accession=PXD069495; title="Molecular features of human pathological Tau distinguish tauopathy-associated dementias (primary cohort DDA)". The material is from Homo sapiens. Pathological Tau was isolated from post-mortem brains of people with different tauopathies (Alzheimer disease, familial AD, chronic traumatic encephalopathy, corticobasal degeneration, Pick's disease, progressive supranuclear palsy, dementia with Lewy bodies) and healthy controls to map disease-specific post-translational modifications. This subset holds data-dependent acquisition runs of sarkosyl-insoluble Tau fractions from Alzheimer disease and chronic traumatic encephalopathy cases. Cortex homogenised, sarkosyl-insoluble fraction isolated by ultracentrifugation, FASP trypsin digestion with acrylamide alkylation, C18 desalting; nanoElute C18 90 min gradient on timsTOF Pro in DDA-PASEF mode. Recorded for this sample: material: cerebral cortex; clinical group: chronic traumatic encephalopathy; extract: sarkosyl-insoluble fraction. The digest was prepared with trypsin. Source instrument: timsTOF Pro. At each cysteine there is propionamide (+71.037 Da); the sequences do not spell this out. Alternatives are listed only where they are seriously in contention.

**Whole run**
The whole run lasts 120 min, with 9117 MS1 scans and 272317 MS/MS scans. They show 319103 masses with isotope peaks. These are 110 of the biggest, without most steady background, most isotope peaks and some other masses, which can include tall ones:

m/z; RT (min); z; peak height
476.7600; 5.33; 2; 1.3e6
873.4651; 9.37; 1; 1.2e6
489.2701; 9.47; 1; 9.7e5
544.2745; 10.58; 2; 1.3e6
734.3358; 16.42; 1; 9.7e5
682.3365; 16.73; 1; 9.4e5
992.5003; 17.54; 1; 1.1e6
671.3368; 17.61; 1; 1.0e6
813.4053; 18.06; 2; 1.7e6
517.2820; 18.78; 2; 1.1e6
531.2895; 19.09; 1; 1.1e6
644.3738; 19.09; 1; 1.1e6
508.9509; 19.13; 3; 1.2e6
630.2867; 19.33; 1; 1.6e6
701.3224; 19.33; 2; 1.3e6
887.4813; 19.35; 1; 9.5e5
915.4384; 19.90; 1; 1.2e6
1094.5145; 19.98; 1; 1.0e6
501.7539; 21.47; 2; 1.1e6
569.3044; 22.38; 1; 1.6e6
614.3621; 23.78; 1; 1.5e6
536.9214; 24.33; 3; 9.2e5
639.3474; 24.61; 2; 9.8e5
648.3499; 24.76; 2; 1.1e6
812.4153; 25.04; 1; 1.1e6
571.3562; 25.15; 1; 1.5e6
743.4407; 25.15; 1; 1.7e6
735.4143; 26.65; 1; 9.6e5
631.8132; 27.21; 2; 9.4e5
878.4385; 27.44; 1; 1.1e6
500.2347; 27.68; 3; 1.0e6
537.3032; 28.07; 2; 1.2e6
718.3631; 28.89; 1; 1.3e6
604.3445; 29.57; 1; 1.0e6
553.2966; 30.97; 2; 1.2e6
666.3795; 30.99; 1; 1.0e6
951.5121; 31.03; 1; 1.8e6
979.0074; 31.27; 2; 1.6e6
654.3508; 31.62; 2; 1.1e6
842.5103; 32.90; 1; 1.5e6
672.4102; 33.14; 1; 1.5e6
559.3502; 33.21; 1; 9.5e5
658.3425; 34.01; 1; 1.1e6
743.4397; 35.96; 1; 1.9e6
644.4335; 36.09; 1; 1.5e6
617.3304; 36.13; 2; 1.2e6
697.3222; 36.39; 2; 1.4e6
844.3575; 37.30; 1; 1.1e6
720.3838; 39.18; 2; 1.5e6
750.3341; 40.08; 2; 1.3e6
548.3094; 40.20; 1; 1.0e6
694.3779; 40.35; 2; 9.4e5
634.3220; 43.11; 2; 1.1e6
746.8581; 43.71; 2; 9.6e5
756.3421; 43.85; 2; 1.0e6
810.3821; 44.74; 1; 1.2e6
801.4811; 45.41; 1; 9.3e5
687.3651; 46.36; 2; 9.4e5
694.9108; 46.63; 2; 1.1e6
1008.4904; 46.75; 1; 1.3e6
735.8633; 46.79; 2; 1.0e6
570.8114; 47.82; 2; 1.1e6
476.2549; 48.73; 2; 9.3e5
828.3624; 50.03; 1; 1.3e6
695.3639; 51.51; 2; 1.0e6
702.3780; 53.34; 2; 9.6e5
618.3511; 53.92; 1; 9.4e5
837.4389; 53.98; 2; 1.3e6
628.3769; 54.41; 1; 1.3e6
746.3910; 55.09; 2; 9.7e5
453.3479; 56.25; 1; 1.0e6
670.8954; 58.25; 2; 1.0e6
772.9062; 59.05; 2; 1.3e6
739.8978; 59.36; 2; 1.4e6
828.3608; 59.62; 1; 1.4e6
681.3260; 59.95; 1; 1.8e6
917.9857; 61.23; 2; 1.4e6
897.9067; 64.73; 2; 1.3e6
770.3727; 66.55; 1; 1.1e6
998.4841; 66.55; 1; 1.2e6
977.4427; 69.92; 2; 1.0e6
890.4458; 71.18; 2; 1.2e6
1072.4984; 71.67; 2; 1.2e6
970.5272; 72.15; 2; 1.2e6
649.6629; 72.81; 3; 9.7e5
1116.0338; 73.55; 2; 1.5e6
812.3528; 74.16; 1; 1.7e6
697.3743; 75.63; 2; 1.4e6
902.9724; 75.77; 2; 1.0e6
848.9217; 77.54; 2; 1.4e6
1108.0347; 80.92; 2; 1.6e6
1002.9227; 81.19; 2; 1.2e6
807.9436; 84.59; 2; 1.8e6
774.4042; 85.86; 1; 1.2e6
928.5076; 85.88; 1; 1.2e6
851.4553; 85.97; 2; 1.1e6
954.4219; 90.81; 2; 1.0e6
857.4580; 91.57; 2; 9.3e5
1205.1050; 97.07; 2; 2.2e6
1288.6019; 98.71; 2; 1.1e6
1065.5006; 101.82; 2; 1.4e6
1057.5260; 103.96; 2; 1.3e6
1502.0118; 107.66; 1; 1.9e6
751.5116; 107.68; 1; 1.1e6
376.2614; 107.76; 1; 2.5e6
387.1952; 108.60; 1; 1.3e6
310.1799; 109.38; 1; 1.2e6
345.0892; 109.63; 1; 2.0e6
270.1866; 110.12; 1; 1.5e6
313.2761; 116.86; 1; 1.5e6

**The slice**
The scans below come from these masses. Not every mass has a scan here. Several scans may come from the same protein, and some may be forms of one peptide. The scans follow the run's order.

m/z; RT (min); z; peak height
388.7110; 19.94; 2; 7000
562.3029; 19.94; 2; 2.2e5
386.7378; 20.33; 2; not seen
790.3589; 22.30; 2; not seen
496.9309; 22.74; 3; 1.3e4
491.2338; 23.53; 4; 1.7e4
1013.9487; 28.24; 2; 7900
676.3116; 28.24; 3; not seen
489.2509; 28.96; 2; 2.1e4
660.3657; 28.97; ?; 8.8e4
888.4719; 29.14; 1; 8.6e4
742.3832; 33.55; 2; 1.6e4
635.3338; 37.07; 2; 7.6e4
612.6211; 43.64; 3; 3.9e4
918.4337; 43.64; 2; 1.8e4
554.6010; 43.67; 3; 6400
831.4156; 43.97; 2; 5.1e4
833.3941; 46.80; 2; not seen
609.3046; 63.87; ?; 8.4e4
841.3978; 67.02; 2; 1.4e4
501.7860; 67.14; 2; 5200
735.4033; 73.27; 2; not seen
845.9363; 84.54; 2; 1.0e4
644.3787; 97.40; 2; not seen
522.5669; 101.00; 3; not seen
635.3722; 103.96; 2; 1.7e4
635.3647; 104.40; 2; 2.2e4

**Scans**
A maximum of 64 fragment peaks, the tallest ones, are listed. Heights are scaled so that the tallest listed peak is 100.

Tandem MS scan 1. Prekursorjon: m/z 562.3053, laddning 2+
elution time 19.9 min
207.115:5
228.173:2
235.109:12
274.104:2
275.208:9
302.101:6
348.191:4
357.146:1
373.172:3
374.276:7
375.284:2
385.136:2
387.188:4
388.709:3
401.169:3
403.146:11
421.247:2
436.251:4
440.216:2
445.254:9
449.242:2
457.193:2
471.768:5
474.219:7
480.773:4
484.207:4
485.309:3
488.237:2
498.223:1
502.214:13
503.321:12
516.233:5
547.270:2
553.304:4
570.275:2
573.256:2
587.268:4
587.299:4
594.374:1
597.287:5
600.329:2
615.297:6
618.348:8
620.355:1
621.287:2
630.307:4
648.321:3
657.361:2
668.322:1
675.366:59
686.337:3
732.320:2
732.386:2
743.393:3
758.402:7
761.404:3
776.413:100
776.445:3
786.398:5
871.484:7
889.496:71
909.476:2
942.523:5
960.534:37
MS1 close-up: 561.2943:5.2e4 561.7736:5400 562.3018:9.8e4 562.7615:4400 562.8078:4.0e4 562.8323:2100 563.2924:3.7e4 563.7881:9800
Leading candidate: YALTGDEVKK 99%
Peak assignments: a2 at 207.115; VK internal at 228.173; b2 at 235.109; TGD internal at 274.104; y2 at 275.208; b3 at 348.191; y3 at 374.276; LTGD internal at 387.188; y7^2 at 388.709; GDEV internal at 401.169; TGDE internal at 403.146; a4 at 421.247; y8-H2O^2 at 436.251; y8^2 at 445.254; b4 at 449.242; y9-H2O^2 at 471.768; y9^2 at 480.773; y4-H2O at 485.309; y4 at 503.321; p-H2O^2 at 553.304; y5-H2O at 600.329; y5 at 618.348; b6 at 621.287; y6-H2O at 657.361; y6 at 675.366; b7-H2O at 732.320; y7-H2O at 758.402; y7 at 776.413; y8-H2O at 871.484; y8 at 889.496; y9-H2O at 942.523; y9 at 960.534

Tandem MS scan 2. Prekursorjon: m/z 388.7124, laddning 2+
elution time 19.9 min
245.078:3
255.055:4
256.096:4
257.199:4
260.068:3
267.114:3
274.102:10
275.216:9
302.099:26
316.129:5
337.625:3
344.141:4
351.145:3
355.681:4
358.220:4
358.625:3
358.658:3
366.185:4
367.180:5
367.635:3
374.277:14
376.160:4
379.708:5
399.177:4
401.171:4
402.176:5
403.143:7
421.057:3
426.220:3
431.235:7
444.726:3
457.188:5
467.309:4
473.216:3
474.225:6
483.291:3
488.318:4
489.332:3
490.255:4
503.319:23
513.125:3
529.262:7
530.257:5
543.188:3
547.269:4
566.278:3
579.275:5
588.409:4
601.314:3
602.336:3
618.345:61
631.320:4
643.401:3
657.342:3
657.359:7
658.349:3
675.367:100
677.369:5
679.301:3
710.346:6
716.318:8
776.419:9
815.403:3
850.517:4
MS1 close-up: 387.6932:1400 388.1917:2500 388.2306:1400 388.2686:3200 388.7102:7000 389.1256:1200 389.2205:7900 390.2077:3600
Against scan 1, this peptide measures about 347.19 Da lighter. The two peak together, so the shorter may have broken off the longer in the ion source. Shared peaks include that scan's y3, y4, y5 and y6. Moved by the same mass: scan 1's b6 to 274.102 (b3 here).
Leading candidate: TGDEVKK 90%
Peak assignments: DE internal at 245.078; b3-H2O at 256.096; y2-H2O at 257.199; b3 at 274.102; GDE internal at 302.099; y3 at 374.277; p-H2O^2 at 379.708; b4 at 403.143; y4 at 503.319; y5-NH3 at 601.314; y5 at 618.345; y6-H2O at 657.359; y6 at 675.367; p at 776.419

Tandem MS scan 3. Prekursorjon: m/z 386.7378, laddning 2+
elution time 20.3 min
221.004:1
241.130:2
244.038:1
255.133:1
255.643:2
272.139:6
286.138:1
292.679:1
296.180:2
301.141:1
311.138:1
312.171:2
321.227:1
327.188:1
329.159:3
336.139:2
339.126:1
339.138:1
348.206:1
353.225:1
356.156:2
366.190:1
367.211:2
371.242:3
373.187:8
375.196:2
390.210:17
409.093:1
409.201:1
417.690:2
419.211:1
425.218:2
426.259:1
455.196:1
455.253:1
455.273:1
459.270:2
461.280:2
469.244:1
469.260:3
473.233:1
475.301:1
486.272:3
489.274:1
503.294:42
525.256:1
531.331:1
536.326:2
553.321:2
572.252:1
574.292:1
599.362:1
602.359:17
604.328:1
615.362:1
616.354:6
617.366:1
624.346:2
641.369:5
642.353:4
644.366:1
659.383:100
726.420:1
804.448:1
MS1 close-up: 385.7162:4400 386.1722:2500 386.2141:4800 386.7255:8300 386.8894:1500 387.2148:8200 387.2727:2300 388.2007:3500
Leading candidate: IGVITNR 90%
Peak assignments: y2-NH3 at 272.139; y5-H2O^2 at 292.679; y3-NH3 at 373.187; y3 at 390.210; y4-NH3 at 486.272; y4 at 503.294; y5 at 602.359; y6-H2O at 641.369; y6-NH3 at 642.353; y6 at 659.383

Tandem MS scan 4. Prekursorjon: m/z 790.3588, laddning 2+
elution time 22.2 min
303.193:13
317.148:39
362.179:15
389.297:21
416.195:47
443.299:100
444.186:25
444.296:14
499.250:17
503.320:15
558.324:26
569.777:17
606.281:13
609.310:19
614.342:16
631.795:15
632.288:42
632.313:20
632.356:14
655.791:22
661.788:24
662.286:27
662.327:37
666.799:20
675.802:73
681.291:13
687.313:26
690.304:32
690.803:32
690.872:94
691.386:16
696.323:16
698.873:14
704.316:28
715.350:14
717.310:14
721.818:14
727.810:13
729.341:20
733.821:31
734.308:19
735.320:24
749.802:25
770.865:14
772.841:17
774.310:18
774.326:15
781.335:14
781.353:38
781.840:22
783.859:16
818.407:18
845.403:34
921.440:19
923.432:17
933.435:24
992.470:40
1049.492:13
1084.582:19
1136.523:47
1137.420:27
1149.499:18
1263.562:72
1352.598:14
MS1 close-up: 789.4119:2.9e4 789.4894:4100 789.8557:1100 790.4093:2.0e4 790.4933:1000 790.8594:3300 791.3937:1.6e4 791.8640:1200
Leading candidate: TQSPCFGDDDPAKK 99%
Peak assignments: b3 at 317.148; y4 at 443.299; y5 at 558.324; y11^2 at 632.288; y12-H2O^2 at 666.799; y12^2 at 675.802; b13^2 at 717.310; b6 at 735.320; b7-H2O at 774.326; p-H2O^2 at 781.353; p-NH3^2 at 781.840; y8 at 845.403; y9 at 992.470; b10 at 1137.420; y10-NH3 at 1149.499; y11 at 1263.562

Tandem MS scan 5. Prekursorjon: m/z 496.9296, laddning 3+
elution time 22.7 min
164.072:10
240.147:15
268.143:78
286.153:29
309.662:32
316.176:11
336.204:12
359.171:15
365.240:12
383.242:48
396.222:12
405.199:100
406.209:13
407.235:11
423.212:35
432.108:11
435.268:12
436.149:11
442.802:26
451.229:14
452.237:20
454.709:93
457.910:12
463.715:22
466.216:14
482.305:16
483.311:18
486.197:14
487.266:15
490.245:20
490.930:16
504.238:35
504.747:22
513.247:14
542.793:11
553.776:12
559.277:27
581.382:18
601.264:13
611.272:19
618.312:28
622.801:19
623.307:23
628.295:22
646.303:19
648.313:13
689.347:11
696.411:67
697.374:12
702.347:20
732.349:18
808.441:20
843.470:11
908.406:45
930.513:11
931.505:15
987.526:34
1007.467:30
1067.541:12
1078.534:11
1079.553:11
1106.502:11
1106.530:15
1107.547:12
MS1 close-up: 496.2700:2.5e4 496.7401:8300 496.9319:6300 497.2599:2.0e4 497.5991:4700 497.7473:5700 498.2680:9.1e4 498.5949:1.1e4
Leading candidate: [-18.0106]-ERHPGSFDVVHVK 65%
Peak assignments: a2 at 240.147; b2 at 268.143; VVH internal at 336.204; y3 at 383.242; b3 at 405.199; DVVH internal at 451.229; b8^2 at 454.709; y4 at 482.305; p-H2O^3 at 490.930; b9^2 at 504.238; y10^2 at 542.793; b10^2 at 553.776; b5 at 559.277; y5 at 581.382; a6 at 618.312; b6-H2O at 628.295; b6 at 646.303; y6 at 696.411; y7 at 843.470; b8 at 908.406; y8 at 930.513; y9 at 987.526; b9 at 1007.467; y10-NH3 at 1067.541; b10 at 1106.530

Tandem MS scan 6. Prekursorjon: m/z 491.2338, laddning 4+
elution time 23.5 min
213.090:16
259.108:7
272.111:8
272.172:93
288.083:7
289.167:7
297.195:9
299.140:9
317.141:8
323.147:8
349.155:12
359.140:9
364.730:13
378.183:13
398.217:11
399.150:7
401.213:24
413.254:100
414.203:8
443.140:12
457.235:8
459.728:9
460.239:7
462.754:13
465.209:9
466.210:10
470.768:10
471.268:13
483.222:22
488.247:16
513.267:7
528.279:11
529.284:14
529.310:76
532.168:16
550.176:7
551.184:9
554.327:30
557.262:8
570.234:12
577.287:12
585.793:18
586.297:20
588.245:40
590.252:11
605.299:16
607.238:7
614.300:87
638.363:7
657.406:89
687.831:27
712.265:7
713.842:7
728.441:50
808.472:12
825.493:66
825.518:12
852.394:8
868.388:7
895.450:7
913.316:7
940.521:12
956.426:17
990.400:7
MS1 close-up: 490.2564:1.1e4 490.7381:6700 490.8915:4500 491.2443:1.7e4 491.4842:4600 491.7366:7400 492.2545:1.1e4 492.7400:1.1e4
Against scan 4, this peptide measures about 382.20 Da heavier. Recurring here: scan 4's b3. Moved by the same mass: scan 4's y4 to 825.493 (y7 here), y5 to 940.521 (y8 here).
Leading candidate: TQSPCFGDDDPAKKEPR 99%
Peak assignments: b2-NH3 at 213.090; y2 at 272.172; GDD internal at 288.083; PAK internal at 297.195; b3-H2O at 299.140; b3 at 317.141; SPC internal at 359.140; y6^2 at 364.730; DDPA internal at 399.150; y3 at 401.213; y7^2 at 413.254; b4 at 414.203; DDDP internal at 443.140; y8^2 at 470.768; y9^2 at 528.279; y4 at 529.310; PAKKE internal at 554.327; b5-H2O at 570.234; y10-NH3^2 at 577.287; y10^2 at 585.793; y10^2 isotope at 586.297; b5 at 588.245; y11-H2O^2 at 605.299; y11^2 at 614.300; y5 at 657.406; y12^2 at 687.831; y6 at 728.441; y7-NH3 at 808.472; y7 at 825.493; y8 at 940.521

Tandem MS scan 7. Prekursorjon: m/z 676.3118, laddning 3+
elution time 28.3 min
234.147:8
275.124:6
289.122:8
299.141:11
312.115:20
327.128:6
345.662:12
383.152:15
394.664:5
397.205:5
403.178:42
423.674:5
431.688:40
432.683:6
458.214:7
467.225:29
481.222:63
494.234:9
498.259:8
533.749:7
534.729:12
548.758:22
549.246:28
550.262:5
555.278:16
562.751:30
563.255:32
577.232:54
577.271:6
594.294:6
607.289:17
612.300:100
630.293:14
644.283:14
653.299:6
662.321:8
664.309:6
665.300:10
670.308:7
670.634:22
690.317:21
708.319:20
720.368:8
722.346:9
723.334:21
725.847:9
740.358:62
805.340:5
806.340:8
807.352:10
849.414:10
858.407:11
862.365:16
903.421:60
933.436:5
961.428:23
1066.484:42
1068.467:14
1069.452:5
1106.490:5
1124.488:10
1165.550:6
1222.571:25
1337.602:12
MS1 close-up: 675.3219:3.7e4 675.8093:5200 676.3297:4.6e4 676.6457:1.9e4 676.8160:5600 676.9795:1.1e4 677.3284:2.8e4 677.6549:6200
Leading candidate: CHAGHLN[+0.9840]GVYYQGGTYSK 99%
Peak assignments: y2 at 234.147; b5^2 at 289.122; b2 at 312.115; b6^2 at 345.662; b3 at 383.152; b7-NH3^2 at 394.664; y3 at 397.205; b7^2 at 403.178; b8^2 at 431.688; b9^2 at 481.222; y4 at 498.259; y9^2 at 533.749; y5 at 555.278; b10^2 at 562.751; b10^2 isotope at 563.255; b5 at 577.232; y6-H2O at 594.294; y6 at 612.300; b11^2 at 644.283; a6 at 662.321; p-H2O^3 at 670.308; p-NH3^3 at 670.634; b6 at 690.317; b12^2 at 708.319; y7-H2O at 722.346; y7-NH3 at 723.334; y13^2 at 725.847; y7 at 740.358; b7 at 805.340; b15-NH3^2 at 807.352; y16-H2O^2 at 849.414; y16^2 at 858.407; b8 at 862.365; y8 at 903.421; a9 at 933.436; b9 at 961.428; y9 at 1066.484; b10-H2O at 1106.490; b10 at 1124.488; y10 at 1165.550; y11 at 1222.571; y12 at 1337.602

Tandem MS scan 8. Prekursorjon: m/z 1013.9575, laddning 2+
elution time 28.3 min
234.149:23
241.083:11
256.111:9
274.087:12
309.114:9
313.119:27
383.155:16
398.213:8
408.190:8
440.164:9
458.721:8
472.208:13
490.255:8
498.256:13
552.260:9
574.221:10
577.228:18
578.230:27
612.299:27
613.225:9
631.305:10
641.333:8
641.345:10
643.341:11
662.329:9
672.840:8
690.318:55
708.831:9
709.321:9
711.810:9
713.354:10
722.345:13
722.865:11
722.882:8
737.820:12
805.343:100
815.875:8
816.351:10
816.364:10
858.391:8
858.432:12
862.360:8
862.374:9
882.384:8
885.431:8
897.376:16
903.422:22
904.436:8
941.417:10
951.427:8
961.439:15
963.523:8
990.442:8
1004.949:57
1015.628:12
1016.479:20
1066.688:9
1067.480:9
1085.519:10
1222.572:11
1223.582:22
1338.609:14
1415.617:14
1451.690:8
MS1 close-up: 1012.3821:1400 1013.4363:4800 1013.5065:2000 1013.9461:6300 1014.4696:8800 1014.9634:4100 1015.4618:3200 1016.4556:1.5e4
Same neutral mass as scan 7, at another charge and at about the same time. Shared peaks include that scan's b8, b9, y2, y4, y6, y8, y11 and y16^2.
Leading candidate: CHAGHLN[+0.9840]GVYYQGGTYSK 99%
Peak assignments: y2 at 234.149; b3 at 383.155; b4 at 440.164; b9-H2O^2 at 472.208; y4 at 498.256; b5 at 577.228; y6 at 612.299; b6 at 690.318; y7-H2O at 722.345; b7 at 805.343; y16^2 at 858.391; b8 at 862.360; b16^2 at 897.376; y8 at 903.422; b9 at 961.439; p-H2O^2 at 1004.949; y11 at 1222.572; b12 at 1415.617

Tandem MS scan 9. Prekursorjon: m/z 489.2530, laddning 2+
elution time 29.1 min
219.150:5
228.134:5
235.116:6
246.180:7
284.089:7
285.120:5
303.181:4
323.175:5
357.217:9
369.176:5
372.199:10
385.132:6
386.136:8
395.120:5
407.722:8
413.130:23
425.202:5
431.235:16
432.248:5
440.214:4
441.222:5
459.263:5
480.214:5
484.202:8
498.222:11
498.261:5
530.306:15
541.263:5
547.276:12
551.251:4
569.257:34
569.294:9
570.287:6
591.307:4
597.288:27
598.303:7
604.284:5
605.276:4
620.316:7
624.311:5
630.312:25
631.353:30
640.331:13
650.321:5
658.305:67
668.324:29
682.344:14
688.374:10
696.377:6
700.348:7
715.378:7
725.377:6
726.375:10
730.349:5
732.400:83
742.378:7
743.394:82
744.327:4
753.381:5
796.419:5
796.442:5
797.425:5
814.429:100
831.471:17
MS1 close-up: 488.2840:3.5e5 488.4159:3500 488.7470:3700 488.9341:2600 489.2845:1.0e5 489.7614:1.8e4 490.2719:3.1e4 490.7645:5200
Relative to scan 1, this peptide measures about 146.10 Da lighter. Shifted by that mass, divided by the ion's charge: that scan's y7 to 630.312 (y6 here), y8 to 743.394 (y7 here), y8^2 to 372.199 (y7^2 here), y9 to 814.429 (y8 here), y9^2 to 407.722 (y8^2 here).
Leading candidate: YALT[-18.0106]GDEVK 80%; YALTGDE[-18.0106]VK 5%
The site of the modification is ambiguous.
Peak assignments (first sequence): y2 at 246.180; y3-H2O at 357.217; LT[-18.0106]GD internal at 369.176; y7^2 at 372.199; y8^2 at 407.722; b4 at 431.235; y5 at 547.276; y6 at 630.312; y7-H2O at 725.377; y7-NH3 at 726.375; y7 at 743.394; y8-H2O at 796.419; y8 at 814.429

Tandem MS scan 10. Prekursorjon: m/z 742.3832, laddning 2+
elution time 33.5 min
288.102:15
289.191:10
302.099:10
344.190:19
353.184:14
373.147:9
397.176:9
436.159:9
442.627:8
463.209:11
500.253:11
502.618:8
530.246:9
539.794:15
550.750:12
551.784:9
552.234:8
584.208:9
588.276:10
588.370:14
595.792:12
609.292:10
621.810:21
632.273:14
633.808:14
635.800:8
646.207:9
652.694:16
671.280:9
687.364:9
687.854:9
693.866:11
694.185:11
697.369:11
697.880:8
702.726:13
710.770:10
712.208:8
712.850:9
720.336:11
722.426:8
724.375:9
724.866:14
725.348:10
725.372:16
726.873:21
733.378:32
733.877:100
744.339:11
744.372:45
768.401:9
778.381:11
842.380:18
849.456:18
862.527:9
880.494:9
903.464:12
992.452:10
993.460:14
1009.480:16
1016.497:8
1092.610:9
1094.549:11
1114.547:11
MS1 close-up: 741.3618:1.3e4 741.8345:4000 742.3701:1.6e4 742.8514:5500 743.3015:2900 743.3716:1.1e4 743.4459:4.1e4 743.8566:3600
Leading candidate: QLQEHEMLLNTK 90%
Peak assignments: y3-H2O at 344.190; b3-NH3 at 353.184; y5 at 588.370; y10^2 at 621.810; p-H2O^2 at 733.378; p-NH3^2 at 733.877; b8-NH3 at 992.452; b8 at 1009.480; y9 at 1114.547

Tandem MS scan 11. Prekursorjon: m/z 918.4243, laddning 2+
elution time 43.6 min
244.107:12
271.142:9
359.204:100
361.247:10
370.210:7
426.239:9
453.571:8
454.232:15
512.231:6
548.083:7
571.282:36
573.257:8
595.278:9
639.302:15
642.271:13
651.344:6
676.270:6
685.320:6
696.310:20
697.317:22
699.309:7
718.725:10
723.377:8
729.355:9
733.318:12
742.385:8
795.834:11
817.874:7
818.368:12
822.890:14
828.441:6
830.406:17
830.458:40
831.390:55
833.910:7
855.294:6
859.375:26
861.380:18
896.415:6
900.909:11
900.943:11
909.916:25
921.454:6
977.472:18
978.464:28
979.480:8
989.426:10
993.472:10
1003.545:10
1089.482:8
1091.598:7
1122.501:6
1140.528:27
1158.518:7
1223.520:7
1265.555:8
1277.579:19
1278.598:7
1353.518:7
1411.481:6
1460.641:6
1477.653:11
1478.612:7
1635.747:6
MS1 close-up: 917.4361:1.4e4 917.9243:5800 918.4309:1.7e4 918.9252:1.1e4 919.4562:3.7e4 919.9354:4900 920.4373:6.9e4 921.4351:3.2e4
Leading candidate: SSPCIHYFTGTPDPSR 99%
Peak assignments: y3 at 359.204; y5 at 571.282; y11^2 at 639.302; b6 at 696.310; y7 at 729.355; y14-NH3^2 at 822.890; y8 at 830.406; y14^2 at 831.390; b7 at 859.375; p-NH3^2 at 909.916; y9 at 977.472; b9-H2O at 1089.482; y10-H2O at 1122.501; y10 at 1140.528; b11 at 1265.555; y11 at 1277.579; b13 at 1477.653

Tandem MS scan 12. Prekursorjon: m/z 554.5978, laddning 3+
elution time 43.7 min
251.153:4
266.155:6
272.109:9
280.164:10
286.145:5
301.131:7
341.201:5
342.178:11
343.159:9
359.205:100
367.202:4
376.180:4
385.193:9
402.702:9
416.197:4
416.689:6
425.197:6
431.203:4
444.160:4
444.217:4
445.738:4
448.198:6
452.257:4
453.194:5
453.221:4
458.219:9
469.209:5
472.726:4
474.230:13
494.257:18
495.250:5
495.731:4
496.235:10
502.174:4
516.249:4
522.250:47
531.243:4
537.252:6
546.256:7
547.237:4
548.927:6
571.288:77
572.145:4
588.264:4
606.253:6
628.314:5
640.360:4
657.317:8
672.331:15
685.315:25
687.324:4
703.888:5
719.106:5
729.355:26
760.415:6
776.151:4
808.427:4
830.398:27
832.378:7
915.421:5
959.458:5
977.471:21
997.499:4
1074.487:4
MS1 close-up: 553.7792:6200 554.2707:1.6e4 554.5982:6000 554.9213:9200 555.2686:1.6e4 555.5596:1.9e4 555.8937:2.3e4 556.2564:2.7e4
Compared with scan 11, the neutral mass is about 174.06 Da lighter. Shared peaks include that scan's y3, y5, y7, y8 and y9. Moved by the same mass: scan 11's b6 to 522.250 (b4 here), b7 to 685.315 (b5 here).
Leading candidate: PCIHYFTGTPDPSR 99%
Peak assignments: IH internal at 251.153; b2 at 272.109; y5^2 at 286.145; HY internal at 301.131; y3-NH3 at 342.178; b5^2 at 343.159; y3 at 359.205; b3 at 385.193; b6^2 at 416.689; CIH internal at 425.197; HYF internal at 448.198; b7-H2O^2 at 458.219; YFTG internal at 469.209; y4 at 474.230; a4 at 494.257; b8^2 at 495.731; b4 at 522.250; b9-H2O^2 at 537.252; b9^2 at 546.256; p-NH3^3 at 548.927; y5 at 571.288; CIHY internal at 588.264; a5 at 657.317; y6 at 672.331; b5 at 685.315; y12-NH3^2 at 687.324; y7 at 729.355; y8 at 830.398; b6 at 832.378; b7-H2O at 915.421; y9-H2O at 959.458; y9 at 977.471

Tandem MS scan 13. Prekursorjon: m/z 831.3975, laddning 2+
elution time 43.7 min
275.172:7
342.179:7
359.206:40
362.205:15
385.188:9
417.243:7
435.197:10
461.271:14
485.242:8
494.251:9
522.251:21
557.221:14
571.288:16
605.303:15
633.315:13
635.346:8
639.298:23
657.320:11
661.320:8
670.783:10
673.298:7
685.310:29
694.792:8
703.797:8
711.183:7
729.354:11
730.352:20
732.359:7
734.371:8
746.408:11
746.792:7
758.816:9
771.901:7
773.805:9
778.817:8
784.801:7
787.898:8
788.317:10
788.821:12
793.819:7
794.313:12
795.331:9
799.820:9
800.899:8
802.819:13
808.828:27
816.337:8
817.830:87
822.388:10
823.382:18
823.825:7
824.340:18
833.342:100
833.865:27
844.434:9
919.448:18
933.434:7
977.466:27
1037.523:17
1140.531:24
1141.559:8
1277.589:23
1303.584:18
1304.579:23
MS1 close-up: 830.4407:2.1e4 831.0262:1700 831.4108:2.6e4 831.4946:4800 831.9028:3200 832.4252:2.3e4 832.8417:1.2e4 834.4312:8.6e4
Same neutral mass as scan 12, at another charge and at about the same time. Shared peaks include scan 12's b3, b4, b5, y3, y5, y7 and y9.
Leading candidate: PCIHYFTGTPDPSR 90%
Peak assignments: y3-NH3 at 342.179; y3 at 359.206; b3 at 385.188; a4 at 494.251; b4 at 522.251; y5 at 571.288; y11^2 at 639.298; a5 at 657.320; b5 at 685.310; y7 at 729.354; p-H2O^2 at 822.388; b7 at 933.434; y9 at 977.466; y10 at 1140.531; y11 at 1277.589; b11 at 1303.584; b11 isotope at 1304.579

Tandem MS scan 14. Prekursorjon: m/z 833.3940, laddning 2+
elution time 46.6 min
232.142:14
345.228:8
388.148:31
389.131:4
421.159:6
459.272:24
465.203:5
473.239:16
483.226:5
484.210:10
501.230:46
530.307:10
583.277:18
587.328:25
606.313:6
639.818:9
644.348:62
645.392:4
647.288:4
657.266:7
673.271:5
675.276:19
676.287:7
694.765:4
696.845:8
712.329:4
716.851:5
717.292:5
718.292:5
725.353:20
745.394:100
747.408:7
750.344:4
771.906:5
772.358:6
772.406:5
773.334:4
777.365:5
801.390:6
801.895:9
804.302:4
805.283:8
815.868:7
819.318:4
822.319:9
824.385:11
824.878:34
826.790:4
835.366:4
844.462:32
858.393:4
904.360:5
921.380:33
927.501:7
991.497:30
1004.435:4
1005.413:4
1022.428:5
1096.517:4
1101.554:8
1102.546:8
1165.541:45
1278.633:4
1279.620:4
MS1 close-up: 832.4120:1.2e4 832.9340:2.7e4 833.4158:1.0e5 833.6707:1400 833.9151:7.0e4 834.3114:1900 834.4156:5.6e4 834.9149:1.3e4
Leading candidate: DTGNLCM[+15.9949]VTGGANLGR 99%
Peak assignments: y2 at 232.142; y3 at 345.228; b4 at 388.148; CM[+15.9949]V internal at 421.159; y4 at 459.272; a5 at 473.239; b5-H2O at 483.226; b5-NH3 at 484.210; b5 at 501.230; y5 at 530.307; y11^2 at 583.277; y6 at 587.328; y12^2 at 639.818; y7 at 644.348; b6-H2O at 657.266; b6 at 675.276; y13^2 at 696.845; y14^2 at 725.353; y8 at 745.394; p-CH4SO^2 at 801.390; p-CH4SO^2 isotope at 801.895; b7-H2O at 804.302; b7-NH3 at 805.283; b7 at 822.319; p-H2O^2 at 824.385; p-NH3^2 at 824.878; y9 at 844.462; b8-NH3 at 904.360; b8 at 921.380; y10-CH4SO at 927.501; y10 at 991.497; b9-NH3 at 1005.413; b9 at 1022.428; y11-CH4SO at 1101.554; y11 at 1165.541; y12 at 1278.633

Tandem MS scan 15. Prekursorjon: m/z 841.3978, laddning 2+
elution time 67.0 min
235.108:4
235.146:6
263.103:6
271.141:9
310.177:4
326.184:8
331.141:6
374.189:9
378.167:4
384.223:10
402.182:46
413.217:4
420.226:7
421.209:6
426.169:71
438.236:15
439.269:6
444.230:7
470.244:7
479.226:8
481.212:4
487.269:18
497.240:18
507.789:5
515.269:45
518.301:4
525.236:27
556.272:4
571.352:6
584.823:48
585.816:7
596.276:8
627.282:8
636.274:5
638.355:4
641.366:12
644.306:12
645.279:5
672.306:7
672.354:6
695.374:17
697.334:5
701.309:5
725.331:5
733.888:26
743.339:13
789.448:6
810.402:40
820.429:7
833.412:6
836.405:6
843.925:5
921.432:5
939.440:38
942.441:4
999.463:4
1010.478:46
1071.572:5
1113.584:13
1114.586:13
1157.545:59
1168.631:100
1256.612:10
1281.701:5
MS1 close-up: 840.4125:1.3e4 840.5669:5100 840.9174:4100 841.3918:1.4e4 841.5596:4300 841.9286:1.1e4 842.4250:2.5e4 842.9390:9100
Leading candidate: FDYVFAEN[+0.9840]GTVQYK 99%
Peak assignments: a2 at 235.108; b2 at 263.103; y2 at 310.177; DYV internal at 378.167; y3-H2O at 420.226; y3-NH3 at 421.209; b3 at 426.169; y3 at 438.236; a4 at 497.240; b4 at 525.236; y5 at 638.355; a5 at 644.306; b5 at 672.306; y6 at 695.374; b6-H2O at 725.331; b6 at 743.339; y7 at 810.402; y8-H2O at 921.432; y8 at 939.440; y9 at 1010.478; y10 at 1157.545; y11 at 1256.612

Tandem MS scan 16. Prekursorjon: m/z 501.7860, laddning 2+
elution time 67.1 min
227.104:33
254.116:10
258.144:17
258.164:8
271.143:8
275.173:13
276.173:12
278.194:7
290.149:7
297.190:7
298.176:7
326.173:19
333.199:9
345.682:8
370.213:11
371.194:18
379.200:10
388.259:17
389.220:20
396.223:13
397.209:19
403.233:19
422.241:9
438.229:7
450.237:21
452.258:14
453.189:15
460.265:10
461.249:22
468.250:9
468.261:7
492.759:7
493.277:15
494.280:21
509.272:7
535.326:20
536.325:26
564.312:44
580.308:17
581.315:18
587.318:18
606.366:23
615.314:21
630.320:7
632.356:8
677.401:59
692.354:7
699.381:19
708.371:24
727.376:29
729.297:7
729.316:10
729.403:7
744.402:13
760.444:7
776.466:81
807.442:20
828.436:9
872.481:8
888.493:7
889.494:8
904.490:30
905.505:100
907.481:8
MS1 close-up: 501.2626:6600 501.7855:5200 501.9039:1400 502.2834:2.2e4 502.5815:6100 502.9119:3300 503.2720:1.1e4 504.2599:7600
Leading candidate: PEVAAFLQK 99%
Peak assignments: b2 at 227.104; y2-NH3 at 258.144; y2 at 275.173; AAF internal at 290.149; a3 at 298.176; b3 at 326.173; EVAA internal at 371.194; b4-H2O at 379.200; y3 at 388.259; FLQ internal at 389.220; b4 at 397.209; AAFL internal at 403.233; b5-H2O at 450.237; b5 at 468.250; p-NH3^2 at 493.277; y4 at 535.326; a6 at 587.318; y5 at 606.366; b6 at 615.314; y6 at 677.401; y7 at 776.466; y8-NH3 at 888.493; y8-NH3 isotope at 889.494; y8 at 905.505

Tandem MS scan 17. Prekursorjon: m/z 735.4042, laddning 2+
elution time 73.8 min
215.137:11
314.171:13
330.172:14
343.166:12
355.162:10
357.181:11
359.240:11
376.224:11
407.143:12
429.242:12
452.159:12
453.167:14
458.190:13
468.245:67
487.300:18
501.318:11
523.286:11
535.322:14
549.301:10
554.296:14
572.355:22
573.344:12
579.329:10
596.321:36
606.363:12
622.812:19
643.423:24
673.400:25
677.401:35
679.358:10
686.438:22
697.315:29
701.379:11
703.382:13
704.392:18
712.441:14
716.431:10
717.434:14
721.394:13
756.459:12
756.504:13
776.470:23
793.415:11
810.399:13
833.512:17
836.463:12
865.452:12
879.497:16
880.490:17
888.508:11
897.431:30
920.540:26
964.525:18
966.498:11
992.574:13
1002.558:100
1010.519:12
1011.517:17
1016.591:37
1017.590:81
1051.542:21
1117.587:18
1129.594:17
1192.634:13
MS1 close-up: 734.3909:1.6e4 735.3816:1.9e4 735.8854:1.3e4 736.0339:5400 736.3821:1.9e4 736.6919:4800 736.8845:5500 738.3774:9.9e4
Against scan 16, this peptide measures about 467.24 Da heavier. Shared peaks include that scan's y4, y5, y6 and y7. Shifted by that mass: scan 16's b3 to 793.415 (b7 here).
Leading candidate: [-17.0265]-QKIDPEVAAFLQK 99%
Peak assignments: b4 at 468.245; y4 at 535.322; y5 at 606.363; y6 at 677.401; y7 at 776.470; b7 at 793.415; y9 at 1002.558; y10 at 1117.587
Apparently also in the isolation window: YNCPSFLAAALAR, 2+, precursor 734.38. Ions: y3 at 359.240; b3 at 452.159; y5 at 501.318; y6 at 572.355; y10 at 1016.591

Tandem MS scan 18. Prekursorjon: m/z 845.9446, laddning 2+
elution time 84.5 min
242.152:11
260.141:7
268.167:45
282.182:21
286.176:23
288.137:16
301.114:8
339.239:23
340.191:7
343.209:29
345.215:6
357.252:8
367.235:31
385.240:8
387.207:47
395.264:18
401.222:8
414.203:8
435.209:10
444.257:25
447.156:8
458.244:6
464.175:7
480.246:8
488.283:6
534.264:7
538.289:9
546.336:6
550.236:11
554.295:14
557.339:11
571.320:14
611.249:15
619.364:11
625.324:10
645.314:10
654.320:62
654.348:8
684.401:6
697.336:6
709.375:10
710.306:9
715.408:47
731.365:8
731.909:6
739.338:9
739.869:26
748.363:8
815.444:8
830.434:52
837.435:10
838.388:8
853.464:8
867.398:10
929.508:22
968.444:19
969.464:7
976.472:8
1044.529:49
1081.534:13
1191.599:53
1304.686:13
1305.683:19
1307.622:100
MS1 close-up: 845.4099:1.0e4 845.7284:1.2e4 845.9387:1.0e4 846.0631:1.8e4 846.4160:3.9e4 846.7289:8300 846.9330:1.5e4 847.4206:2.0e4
Leading candidate: VLCLFDVDGTLTPAR 99%
Peak assignments: y3 at 343.209; b3 at 387.207; LCL internal at 401.222; y4 at 444.257; CLFD internal at 550.236; y5 at 557.339; y7 at 715.408; y13-NH3^2 at 731.365; y13^2 at 739.869; y8 at 830.434; p-NH3^2 at 837.435; y9 at 929.508; b8 at 976.472; y10 at 1044.529; y11 at 1191.599; y12 at 1304.686; y12 isotope at 1305.683
Apparently also in the isolation window: ALTVPELTQQMFDAK, 2+, precursor 846.44. Ions: b3 at 286.176; y4 at 480.246; y6 at 739.338; y7 at 867.398; y8 at 968.444; y9 at 1081.534; y11 at 1307.622

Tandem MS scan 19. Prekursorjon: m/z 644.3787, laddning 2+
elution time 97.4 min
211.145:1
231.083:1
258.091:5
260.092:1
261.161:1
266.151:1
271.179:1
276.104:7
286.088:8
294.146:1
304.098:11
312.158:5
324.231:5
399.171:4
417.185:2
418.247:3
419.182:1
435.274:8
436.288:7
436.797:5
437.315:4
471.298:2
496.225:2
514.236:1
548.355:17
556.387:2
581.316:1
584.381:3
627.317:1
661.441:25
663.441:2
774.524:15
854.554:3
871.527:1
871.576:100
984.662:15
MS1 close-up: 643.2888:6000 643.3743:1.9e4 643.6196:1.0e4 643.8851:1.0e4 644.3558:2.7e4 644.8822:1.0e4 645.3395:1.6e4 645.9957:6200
Leading candidate: ECLPLIIFLR 99%
Peak assignments: LP internal at 211.145; IF internal at 261.161; y2-NH3 at 271.179; a2 at 276.104; b2-H2O at 286.088; b2 at 304.098; LPL internal at 324.231; b3-H2O at 399.171; b3 at 417.185; y3-NH3 at 418.247; y3 at 435.274; y7^2 at 436.288; LPLI internal at 437.315; b4-H2O at 496.225; b4 at 514.236; y4 at 548.355; PLIIF internal at 584.381; b5 at 627.317; y5 at 661.441; y6 at 774.524; y7-NH3 at 854.554; y7 at 871.576; y8 at 984.662

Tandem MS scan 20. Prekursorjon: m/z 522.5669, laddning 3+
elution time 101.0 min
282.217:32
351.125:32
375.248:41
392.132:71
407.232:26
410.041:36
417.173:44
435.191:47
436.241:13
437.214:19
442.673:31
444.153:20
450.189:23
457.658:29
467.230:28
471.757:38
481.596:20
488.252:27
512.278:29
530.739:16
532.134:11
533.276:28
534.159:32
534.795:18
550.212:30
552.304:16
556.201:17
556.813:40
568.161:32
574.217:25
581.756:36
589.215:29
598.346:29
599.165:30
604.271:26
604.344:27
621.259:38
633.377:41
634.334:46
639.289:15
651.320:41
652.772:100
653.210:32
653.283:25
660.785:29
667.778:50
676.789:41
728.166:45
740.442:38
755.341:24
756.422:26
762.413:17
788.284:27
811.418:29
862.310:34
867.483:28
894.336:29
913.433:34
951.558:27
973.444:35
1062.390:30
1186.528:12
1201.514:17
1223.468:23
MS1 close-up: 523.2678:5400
Leading candidate: not identified

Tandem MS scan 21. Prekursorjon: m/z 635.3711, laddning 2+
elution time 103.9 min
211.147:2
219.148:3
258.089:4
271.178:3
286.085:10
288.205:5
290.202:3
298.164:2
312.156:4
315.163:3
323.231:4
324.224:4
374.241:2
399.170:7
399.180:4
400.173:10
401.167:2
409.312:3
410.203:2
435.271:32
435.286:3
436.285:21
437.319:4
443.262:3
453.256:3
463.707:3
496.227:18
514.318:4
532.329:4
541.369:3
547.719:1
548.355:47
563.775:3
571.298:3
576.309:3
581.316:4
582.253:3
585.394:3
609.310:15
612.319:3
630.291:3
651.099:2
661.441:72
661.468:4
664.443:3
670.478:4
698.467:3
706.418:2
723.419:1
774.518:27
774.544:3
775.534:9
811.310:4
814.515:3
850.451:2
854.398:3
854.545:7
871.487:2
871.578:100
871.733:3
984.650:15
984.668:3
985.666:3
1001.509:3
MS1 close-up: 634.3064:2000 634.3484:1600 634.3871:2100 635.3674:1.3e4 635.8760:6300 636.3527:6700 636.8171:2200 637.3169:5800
Against scan 19, this peptide measures about 18.02 Da lighter. Recurring here: scan 19's y3, y4, y5, y6, y7, y7^2 and y8. Shifted by that mass: that scan's b2 to 286.085, b3 to 399.170, b4 to 496.227, b5 to 609.310.
Leading candidate: [-18.0106]-ECLPLIIFLR 90%
Peak assignments: a2 at 258.089; y2-NH3 at 271.178; b2 at 286.085; y2 at 288.205; b3 at 399.170; y3 at 435.271; y7^2 at 436.285; b4 at 496.227; y4 at 548.355; a5 at 581.316; b5 at 609.310; y5 at 661.441; y6 at 774.518; y7-NH3 at 854.545; y7 at 871.578; y8 at 984.668; y8 isotope at 985.666

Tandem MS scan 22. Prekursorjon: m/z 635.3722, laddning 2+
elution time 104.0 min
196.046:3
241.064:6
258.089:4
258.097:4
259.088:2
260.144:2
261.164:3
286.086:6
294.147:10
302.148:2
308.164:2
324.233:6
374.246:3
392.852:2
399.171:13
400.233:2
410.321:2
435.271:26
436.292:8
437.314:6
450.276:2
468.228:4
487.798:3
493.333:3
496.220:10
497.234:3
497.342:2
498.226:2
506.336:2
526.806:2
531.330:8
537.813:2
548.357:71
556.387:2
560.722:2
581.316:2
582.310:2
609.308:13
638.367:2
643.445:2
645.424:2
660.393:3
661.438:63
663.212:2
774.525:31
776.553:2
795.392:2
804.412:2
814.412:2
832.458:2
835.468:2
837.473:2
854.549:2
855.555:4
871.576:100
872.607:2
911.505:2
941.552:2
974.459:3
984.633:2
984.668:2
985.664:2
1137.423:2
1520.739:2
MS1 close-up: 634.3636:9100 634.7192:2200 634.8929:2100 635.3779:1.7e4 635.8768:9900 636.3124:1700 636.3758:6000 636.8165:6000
Same precursor as scan 21 and at about the same time. Shared peaks include scan 21's b5, y3, y4, y5, y6, y7, y7^2 and y8.
Leading candidate: [-18.0106]-ECLPLIIFLR 90%
Peak assignments: a2 at 258.089; b2 at 286.086; IIF internal at 374.246; b3 at 399.171; y3 at 435.271; y7^2 at 436.292; LPLI internal at 437.314; a4 at 468.228; b4 at 496.220; y4-NH3 at 531.330; y4 at 548.357; a5 at 581.316; b5 at 609.308; y5 at 661.438; y6 at 774.525; b7 at 835.468; y7-NH3 at 854.549; y7 at 871.576; y8 at 984.668; y8 isotope at 985.664

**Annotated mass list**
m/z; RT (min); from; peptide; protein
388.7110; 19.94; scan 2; TGDEVKK; RPS4X (or a close relative)
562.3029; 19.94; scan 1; YALTGDEVKK; RPS4X (or a close relative)
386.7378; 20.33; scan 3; IGVITNR; RPS4X
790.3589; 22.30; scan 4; TQSPCFGDDDPAKK; SCRN1
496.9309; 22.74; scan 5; [-18.0106]-ERHPGSFDVVHVK (uncertain); RPS4X (or a close relative), if the peptide is right
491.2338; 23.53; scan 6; TQSPCFGDDDPAKKEPR; SCRN1
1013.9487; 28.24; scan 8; CHAGHLN[+0.9840]GVYYQGGTYSK; FGG
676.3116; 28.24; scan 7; CHAGHLN[+0.9840]GVYYQGGTYSK; FGG
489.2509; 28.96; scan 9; YALT[-18.0106]GDEVK (site uncertain); RPS4X (or a close relative)
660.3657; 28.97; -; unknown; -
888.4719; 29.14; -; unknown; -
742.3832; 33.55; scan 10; QLQEHEMLLNTK; KRT222 (or a close relative)
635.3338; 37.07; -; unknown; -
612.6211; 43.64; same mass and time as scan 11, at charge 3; SSPCIHYFTGTPDPSR; SCRN1
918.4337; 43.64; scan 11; SSPCIHYFTGTPDPSR; SCRN1
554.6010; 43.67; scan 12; PCIHYFTGTPDPSR; SCRN1
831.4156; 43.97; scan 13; PCIHYFTGTPDPSR; SCRN1
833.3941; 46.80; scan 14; DTGNLCM[+15.9949]VTGGANLGR; RPS4X
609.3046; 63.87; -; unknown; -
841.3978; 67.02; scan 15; FDYVFAEN[+0.9840]GTVQYK; PMM1
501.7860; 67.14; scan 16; PEVAAFLQK; PMM1
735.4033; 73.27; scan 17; [-17.0265]-QKIDPEVAAFLQK; PMM1
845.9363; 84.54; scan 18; VLCLFDVDGTLTPAR; PMM1
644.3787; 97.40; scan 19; ECLPLIIFLR; RPS4X
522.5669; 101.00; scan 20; unknown; -
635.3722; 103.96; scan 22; [-18.0106]-ECLPLIIFLR; RPS4X
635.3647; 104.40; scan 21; [-18.0106]-ECLPLIIFLR; RPS4X

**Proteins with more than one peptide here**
- Scans 1, 2, 3, 9, 14, 19, 21 and 22: 6 peptides of Small ribosomal subunit protein eS4, X isoform (RPS4X, P62701). These scans cover residues 40-49, 54-63 and 176-198 of its 263 residues. 3 of the peptides could also come from a close relative. Scan 5 may belong here too.
- Scans 4, 6, 11, 12 and 13: 4 peptides of Secernin-1 (SCRN1, Q12765). These scans cover residues 287-302 and 320-336 of its 414 residues.
- Scans 15, 16, 17 and 18: 4 peptides of Phosphomannomutase 1 (PMM1, Q92871). These scans cover residues 14-41 and 73-86 of its 262 residues.